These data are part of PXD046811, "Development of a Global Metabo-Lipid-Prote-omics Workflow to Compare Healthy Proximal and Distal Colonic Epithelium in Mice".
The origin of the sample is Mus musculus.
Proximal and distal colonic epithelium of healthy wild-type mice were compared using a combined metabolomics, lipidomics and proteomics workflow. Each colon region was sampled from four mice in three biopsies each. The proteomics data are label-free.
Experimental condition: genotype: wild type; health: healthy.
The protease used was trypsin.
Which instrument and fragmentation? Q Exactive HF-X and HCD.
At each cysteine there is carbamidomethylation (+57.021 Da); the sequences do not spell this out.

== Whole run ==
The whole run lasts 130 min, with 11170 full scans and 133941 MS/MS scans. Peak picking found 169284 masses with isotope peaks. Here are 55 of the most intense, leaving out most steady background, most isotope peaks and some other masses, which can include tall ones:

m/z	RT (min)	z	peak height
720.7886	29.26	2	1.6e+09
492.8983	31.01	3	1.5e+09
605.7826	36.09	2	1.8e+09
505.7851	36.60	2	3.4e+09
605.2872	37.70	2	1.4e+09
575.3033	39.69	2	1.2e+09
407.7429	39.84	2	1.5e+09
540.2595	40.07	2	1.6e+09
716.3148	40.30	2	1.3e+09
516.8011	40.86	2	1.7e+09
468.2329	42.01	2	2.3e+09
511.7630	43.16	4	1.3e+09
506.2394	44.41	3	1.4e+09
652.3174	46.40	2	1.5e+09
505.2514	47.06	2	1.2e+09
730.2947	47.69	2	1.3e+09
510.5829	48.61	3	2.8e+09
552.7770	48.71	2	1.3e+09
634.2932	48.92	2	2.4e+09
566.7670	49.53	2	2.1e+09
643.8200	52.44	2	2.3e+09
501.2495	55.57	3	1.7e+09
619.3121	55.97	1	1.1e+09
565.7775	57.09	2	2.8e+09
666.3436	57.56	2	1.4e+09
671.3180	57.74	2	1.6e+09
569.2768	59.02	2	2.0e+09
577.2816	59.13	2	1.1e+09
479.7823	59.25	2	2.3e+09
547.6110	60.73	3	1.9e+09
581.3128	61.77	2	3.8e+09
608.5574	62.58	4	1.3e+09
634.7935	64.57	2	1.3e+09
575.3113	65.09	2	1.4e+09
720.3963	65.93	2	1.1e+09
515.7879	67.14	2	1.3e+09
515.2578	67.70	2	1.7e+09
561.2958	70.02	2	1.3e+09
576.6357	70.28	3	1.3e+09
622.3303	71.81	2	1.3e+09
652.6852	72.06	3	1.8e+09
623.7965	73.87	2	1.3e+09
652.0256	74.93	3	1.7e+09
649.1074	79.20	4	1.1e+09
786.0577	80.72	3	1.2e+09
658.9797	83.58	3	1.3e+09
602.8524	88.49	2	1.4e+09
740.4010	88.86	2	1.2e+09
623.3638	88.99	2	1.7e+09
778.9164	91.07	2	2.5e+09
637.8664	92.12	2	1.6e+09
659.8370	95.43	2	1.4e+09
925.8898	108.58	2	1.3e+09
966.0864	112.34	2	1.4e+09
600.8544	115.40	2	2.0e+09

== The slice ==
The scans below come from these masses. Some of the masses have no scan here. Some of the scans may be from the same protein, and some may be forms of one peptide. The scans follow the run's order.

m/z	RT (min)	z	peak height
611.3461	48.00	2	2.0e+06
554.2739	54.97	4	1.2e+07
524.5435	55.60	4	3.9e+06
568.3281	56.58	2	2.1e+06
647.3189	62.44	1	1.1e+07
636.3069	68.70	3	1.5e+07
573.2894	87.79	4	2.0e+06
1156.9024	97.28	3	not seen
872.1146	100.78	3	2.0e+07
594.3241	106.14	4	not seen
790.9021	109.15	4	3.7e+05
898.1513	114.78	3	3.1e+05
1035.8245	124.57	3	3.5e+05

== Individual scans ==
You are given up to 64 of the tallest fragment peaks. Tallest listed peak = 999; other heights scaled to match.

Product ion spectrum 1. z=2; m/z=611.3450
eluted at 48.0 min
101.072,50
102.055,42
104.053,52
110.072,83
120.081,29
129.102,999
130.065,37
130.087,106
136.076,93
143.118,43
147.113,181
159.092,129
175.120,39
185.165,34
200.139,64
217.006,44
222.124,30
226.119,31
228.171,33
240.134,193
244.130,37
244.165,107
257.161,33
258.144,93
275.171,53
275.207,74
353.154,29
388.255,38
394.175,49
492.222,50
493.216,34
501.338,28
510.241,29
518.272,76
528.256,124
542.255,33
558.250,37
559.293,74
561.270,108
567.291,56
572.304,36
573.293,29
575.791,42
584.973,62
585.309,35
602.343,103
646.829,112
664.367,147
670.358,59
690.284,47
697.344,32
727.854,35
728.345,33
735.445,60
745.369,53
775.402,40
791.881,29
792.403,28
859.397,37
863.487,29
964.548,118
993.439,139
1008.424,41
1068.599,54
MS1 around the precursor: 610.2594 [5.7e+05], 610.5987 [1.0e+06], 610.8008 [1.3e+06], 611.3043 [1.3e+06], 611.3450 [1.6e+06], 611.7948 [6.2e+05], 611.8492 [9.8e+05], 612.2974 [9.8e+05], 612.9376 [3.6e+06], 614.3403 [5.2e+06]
Candidates, best first: {"EKTQSFLIQK": "99%"}
Protein: B-cell lymphoma/leukemia 10 (Bcl10, Q9Z0H7)
Ion assignments:
- immonium Q, 101.072
- a1, 102.055
- immonium F, 120.081
- y1-H2O, 129.102
- y1-NH3, 130.087
- y1, 147.113
- b2-H2O, 240.134
- y2-H2O, 257.161
- b2, 258.144
- y2, 275.171
- y3, 388.255
- y4, 501.338
- p-H2O 2+, 602.343
- y6, 735.445
- y7, 863.487
- y8, 964.548

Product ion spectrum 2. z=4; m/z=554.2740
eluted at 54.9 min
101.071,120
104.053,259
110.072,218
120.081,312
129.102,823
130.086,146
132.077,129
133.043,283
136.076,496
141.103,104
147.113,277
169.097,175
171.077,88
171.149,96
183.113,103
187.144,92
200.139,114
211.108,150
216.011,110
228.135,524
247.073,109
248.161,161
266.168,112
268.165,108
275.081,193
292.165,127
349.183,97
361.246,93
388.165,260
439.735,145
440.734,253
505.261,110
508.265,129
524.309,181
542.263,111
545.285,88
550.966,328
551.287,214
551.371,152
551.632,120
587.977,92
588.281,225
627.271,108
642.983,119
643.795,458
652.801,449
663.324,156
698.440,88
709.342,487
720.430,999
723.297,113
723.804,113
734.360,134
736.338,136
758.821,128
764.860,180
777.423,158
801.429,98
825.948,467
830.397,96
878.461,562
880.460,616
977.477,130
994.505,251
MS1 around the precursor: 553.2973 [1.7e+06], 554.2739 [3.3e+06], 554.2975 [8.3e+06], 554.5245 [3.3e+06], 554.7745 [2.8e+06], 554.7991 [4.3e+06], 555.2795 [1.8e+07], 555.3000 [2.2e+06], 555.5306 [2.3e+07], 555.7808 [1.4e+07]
Candidates, best first: {"RPLLAFACDDKDGKYDSSR": "65%", "something unlisted": "35%"}
Protein: THO complex subunit 3 (Thoc3, Q8VE80), if the peptide is right
Ion assignments:
- immonium F, 120.081
- immonium C(cam), 133.043
- immonium Y, 136.076
- y3, 349.183
- b5, 551.371
- y5, 627.271
- b6, 698.440
- y12 2+, 723.297
- y12 2+ iso1, 723.804
- y13 2+, 758.821
Probable co-eluting peptide: INCPVYITK, 2+, precursor 554.30. Ions: y1 147.113, b2 228.135, y2 248.161, y3 361.246, b3 388.165, y4 524.309, y6 720.430, y7 880.460, y8 994.505

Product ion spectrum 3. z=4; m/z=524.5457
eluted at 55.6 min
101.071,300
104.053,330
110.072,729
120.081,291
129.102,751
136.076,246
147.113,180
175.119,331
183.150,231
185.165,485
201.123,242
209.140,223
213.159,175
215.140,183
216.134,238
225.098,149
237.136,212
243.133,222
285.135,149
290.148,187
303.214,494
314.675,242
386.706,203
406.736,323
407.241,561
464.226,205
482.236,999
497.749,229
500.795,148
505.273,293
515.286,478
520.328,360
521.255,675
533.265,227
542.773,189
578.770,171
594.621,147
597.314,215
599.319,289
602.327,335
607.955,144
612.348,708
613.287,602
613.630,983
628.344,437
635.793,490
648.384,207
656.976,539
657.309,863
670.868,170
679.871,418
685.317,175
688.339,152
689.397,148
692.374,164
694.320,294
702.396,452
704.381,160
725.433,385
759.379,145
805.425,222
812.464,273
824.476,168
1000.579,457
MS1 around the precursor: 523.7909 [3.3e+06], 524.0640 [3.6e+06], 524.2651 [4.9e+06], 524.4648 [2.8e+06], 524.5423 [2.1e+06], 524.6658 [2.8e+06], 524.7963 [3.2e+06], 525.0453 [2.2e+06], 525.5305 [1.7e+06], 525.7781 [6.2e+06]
Candidates, best first: {"HSISGPISTSKPLTALSDKR": "90%"}
Protein: Cytospin-A (Specc1l, Q2KN98)
Ion assignments:
- immonium H, 110.072
- y1, 175.119
- b2, 225.098
- b6 2+, 290.148
- y2, 303.214
- b5-H2O, 464.226
- b5, 482.236
- y9 2+, 500.795
- y4, 505.273
- y6, 689.397
- b7, 692.374
- y13 2+, 702.396
- y9, 1000.579

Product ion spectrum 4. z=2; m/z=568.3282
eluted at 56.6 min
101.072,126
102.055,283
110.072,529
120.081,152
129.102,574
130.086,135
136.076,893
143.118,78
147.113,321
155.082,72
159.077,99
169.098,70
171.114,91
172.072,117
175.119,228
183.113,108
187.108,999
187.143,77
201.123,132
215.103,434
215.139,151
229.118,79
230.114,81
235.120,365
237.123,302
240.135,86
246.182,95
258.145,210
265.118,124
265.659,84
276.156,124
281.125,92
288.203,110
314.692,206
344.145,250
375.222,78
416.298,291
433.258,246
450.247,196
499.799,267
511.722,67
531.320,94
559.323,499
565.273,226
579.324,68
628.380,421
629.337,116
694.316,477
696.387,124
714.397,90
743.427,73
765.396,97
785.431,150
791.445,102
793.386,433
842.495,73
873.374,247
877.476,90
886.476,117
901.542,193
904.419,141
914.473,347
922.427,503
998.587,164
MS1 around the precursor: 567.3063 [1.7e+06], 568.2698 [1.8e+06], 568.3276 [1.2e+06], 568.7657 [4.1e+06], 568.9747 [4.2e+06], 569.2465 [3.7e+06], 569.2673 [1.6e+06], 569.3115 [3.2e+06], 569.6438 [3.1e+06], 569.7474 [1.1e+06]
Candidates, best first: {"HPGLSIGVVEK": "99%"}
Protein: L-2-hydroxyglutarate dehydrogenase, mitochondrial (L2hgdh, Q91YP0)
Ion assignments:
- immonium E, 102.055
- immonium H, 110.072
- y1-H2O, 129.102
- y1-NH3, 130.086
- y1, 147.113
- b2, 235.120
- y2-H2O, 258.145
- y2, 276.156
- y3, 375.222
- y10 2+, 499.799
- y5, 531.320
- p-H2O 2+, 559.323
- y7-NH3, 714.397
- b8-H2O, 743.427
- b9-H2O, 842.495
- y9, 901.542
- y10, 998.587
Probable co-eluting peptide: DVEVEDFQR, 2+, precursor 568.76. Ions: y1 175.119, b2 215.103, b3 344.145, y3 450.247, y4 565.273, y5 694.316, y6 793.386, y7 922.427

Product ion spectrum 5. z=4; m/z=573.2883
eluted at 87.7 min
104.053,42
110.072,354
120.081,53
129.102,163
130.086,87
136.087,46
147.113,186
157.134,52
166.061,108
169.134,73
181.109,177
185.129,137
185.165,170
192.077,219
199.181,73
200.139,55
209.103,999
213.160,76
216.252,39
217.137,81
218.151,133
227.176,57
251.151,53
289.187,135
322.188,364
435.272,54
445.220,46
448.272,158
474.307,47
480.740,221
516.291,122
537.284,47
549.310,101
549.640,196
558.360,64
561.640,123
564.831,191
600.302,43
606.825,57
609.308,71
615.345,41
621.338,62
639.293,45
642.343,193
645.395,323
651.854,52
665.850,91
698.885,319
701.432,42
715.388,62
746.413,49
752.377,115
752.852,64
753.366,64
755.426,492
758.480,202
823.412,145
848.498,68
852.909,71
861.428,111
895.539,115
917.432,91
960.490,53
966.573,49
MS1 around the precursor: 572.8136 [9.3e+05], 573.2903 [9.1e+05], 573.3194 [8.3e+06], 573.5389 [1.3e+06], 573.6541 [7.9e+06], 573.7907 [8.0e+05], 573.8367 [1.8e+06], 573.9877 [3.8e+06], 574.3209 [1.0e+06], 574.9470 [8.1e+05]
Candidates, best first: {"VILMESLCQQSDKLEHFGR": "70%", "something unlisted": "30%"}
Protein: Cytospin-A (Specc1l, Q2KN98), if the peptide is right
Ion assignments:
- immonium M, 104.053
- immonium H, 110.072
- immonium F, 120.081
- a2, 185.165
- b2, 213.160
- y12 2+, 752.852
- b14 2+, 823.412
- y14 2+, 852.909
- y15 2+, 917.432
Probable co-eluting peptide: AHLLADMAHISGLVAAK, 3+, precursor 573.32. Ions: y1 147.113, b2 209.103, y2 218.151, y3 289.187, b3 322.188, b4 435.272, y6 558.360, b6 621.338, y7 645.395, b7 752.377, y8 758.480, y9 895.539, y10 966.573

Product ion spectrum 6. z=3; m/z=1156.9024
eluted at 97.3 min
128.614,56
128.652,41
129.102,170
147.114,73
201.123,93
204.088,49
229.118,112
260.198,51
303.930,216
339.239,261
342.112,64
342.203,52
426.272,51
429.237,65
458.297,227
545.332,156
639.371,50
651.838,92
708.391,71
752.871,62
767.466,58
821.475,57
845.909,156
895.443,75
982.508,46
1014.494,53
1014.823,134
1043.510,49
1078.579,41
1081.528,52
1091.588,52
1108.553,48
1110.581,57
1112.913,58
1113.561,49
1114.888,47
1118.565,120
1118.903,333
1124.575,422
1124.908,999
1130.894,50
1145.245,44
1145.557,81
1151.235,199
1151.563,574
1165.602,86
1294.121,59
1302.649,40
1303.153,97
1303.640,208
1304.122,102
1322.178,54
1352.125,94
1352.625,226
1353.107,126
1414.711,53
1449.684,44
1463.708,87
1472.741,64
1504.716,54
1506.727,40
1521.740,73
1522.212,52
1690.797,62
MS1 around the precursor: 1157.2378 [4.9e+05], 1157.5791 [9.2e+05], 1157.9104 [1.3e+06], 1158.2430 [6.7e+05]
Candidates, best first: no peptide assigned

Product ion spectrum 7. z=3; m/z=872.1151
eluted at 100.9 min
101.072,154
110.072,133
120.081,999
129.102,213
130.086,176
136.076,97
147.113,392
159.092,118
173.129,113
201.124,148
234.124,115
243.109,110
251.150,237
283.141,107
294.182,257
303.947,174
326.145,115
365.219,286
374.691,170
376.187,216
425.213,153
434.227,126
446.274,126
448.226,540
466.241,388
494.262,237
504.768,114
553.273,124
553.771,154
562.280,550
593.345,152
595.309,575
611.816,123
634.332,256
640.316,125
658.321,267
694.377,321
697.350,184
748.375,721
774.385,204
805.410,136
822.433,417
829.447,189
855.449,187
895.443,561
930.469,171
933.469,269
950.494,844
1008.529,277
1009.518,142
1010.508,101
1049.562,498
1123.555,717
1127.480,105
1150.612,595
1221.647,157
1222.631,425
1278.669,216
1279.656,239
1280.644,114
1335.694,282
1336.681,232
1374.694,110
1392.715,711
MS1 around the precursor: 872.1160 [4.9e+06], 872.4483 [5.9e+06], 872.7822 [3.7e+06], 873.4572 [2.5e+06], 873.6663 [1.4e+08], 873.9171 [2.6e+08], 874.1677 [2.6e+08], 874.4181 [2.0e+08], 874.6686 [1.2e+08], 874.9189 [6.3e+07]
Candidates, best first: {"LHGGTPANFLDVGGGATVQQVTEAFK": "99%"}
Protein: Succinate--CoA ligase [ADP-forming] subunit beta, mitochondrial (Sucla2, Q9Z2I9)
Ion assignments:
- immonium Q, 101.072
- immonium H, 110.072
- immonium F, 120.081
- y1-H2O, 129.102
- y1-NH3, 130.086
- y1, 147.113
- TV-CO internal, 173.129
- TV internal, 201.124
- GGGA internal, 243.109
- b2, 251.150
- PAN internal, 283.141
- y2, 294.182
- y3, 365.219
- b8 2+, 374.691
- FLD internal, 376.187
- b9 2+, 448.226
- b5, 466.241
- y4, 494.262
- b10 2+, 504.768
- b11-H2O 2+, 553.273
- b11-NH3 2+, 553.771
- b11 2+, 562.280
- y5, 595.309
- b12 2+, 611.816
- b7, 634.332
- PANFLD internal, 658.321
- y6, 694.377
- b15 2+, 697.350
- b8, 748.375
- b17-H2O 2+, 774.385
- y7-NH3, 805.410
- y7, 822.433
- b9, 895.443
- y8-NH3, 933.469
- y8, 950.494
- b10, 1008.529
- b21 2+, 1010.508
- y9, 1049.562
- b11, 1123.555
- y10, 1150.612
- y11, 1221.647
- b12, 1222.631
- y12, 1278.669
- y13, 1335.694
- y14-H2O, 1374.694
- y14, 1392.715

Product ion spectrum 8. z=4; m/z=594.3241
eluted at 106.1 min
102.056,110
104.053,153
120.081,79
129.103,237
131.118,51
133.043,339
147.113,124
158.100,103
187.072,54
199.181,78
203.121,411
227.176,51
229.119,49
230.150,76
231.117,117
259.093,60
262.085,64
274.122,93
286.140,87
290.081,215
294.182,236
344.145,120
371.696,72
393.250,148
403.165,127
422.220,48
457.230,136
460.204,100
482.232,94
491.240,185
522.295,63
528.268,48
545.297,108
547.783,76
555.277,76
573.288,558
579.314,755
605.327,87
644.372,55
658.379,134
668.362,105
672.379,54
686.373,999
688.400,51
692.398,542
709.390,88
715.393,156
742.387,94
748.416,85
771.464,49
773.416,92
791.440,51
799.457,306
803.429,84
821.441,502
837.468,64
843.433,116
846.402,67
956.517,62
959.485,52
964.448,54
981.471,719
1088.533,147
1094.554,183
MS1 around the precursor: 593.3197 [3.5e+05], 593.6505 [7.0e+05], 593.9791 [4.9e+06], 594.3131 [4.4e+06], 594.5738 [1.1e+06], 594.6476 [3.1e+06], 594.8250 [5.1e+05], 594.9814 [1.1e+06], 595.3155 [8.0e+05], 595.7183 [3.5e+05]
Candidates, best first: {"MVEEIVKYEALLLTHETSIR": "90%"}
Protein: Fibrinogen gamma chain (Fgg, Q8VCM7)
Ion assignments:
- immonium E, 102.056
- immonium M, 104.053
- a2, 203.121
- b2, 231.117
- y6 2+, 371.696
- y7 2+, 422.220
- y5, 605.327
- y17 3+, 672.379
- y18 3+, 715.393
- y6, 742.387
- y19 3+, 748.416
- y13 2+, 773.416
- y14 2+, 837.468
- y7, 843.433
- y8, 956.517
Probable co-eluting peptide: TKDDIIICEIGEVFK, 3+, precursor 593.98. Ions: y1 147.113, b2 230.150, y2 294.182, y3 393.250, b4 460.204, y4 522.295, b5 573.288, y5 579.314, b6 686.373, y6 692.398, b7 799.457, y7 821.441, b8 959.485, y8 981.471, b9 1088.533, y9 1094.554

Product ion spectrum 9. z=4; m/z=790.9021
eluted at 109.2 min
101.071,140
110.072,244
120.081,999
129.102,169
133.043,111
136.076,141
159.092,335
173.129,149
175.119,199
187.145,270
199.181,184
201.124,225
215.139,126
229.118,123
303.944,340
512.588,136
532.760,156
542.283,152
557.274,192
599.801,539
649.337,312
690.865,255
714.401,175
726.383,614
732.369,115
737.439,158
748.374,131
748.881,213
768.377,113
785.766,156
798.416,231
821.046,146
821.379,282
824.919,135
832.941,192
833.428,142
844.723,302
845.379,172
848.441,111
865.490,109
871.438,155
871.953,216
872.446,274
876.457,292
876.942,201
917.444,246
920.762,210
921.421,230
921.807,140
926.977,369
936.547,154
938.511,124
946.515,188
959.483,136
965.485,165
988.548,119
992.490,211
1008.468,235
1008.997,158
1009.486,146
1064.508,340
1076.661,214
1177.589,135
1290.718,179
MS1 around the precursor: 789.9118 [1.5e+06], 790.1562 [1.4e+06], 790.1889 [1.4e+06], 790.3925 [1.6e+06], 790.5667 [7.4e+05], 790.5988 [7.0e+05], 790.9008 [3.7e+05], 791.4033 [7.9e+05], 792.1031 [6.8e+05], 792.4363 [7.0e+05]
Candidates, best first: {"TIDCKDAIFIMTSNVASDEIAQHALQLR": "99%"}
Protein: Mitochondrial disaggregase (Clpb, Q60649)
Ion assignments:
- immonium Q, 101.071
- immonium H, 110.072
- immonium F, 120.081
- immonium C(cam), 133.043
- y1, 175.119
- a2, 187.145
- b2, 215.139
- b9 2+, 532.760
- y12 2+, 690.865
- y13 2+, 726.383
- y6, 737.439
- y15 2+, 832.941
- y23 3+, 848.441
- y7, 865.490
- y16 2+, 876.457
- b8, 917.444
- y17 2+, 926.977
- y8, 936.547
- y18 2+, 992.490
- b9, 1064.508
- b10, 1177.589

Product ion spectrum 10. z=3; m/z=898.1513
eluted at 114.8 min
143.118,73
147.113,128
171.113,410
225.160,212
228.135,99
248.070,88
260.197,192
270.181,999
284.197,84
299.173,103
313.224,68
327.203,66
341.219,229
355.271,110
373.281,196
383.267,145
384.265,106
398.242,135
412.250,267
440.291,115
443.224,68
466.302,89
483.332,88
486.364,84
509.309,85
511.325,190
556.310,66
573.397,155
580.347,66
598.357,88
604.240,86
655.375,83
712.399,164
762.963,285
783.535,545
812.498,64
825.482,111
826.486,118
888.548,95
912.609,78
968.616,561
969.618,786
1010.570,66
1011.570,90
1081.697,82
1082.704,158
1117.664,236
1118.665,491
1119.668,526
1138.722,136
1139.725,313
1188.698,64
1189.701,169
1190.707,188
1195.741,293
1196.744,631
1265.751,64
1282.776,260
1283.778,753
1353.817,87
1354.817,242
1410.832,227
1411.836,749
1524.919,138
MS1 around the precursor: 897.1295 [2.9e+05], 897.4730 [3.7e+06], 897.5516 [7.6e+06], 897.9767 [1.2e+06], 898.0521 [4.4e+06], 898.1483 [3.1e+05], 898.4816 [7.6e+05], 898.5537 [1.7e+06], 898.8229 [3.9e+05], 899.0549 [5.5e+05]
Candidates, best first: {"LGGIAYFLSRLMDPPSN(deam)EAVVLSIK with an M+1 precursor": "50%", "LGGIAYFLSRLMDPPSNEAVVLSIK with an M+2 precursor": "5%", "something unlisted": "45%"}
The 1 Da shift has two readings: isotope or deamidation.
Protein: ATP-dependent DNA/RNA helicase DHX36 (Dhx36, Q8VHK9), if the peptide is right
Ion assignments, assuming the first:
- a2, 143.118
- y1, 147.113
- b2, 171.113
- b3, 228.135
- y2, 260.197
- a4, 313.224
- b4, 341.219

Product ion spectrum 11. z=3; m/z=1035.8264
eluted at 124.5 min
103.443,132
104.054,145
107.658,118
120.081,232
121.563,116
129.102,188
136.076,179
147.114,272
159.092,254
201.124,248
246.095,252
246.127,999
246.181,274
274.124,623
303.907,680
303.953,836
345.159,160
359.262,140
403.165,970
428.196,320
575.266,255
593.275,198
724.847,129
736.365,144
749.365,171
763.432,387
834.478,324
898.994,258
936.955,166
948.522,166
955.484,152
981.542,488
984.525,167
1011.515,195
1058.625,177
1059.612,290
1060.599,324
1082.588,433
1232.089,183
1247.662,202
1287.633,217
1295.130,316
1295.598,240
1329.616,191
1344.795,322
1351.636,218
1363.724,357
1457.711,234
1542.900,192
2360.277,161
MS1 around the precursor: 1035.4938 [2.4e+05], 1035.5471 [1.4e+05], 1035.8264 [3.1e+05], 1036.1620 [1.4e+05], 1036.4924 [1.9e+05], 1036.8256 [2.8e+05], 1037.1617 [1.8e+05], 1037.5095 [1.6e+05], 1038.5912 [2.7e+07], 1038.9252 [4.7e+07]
Candidates, best first: none found

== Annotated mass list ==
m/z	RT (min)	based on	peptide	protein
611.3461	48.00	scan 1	EKTQSFLIQK	Bcl10
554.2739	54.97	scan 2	RPLLAFACDDKDGKYDSSR (uncertain)	Thoc3, if the peptide is right
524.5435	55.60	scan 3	HSISGPISTSKPLTALSDKR	Specc1l
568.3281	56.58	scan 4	HPGLSIGVVEK	L2hgdh
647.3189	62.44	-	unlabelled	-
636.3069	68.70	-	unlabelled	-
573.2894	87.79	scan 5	VILMESLCQQSDKLEHFGR (uncertain)	Specc1l, if the peptide is right
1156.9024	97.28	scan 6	unlabelled	-
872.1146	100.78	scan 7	LHGGTPANFLDVGGGATVQQVTEAFK	Sucla2
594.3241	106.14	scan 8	MVEEIVKYEALLLTHETSIR	Fgg
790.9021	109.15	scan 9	TIDCKDAIFIMTSNVASDEIAQHALQLR	Clpb
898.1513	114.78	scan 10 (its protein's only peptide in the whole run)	LGGIAYFLSRLMDPPSN(deam)EAVVLSIK with an M+1 precursor (uncertain)	Dhx36, if the peptide is right (rests on one peptide)
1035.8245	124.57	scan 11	unlabelled	-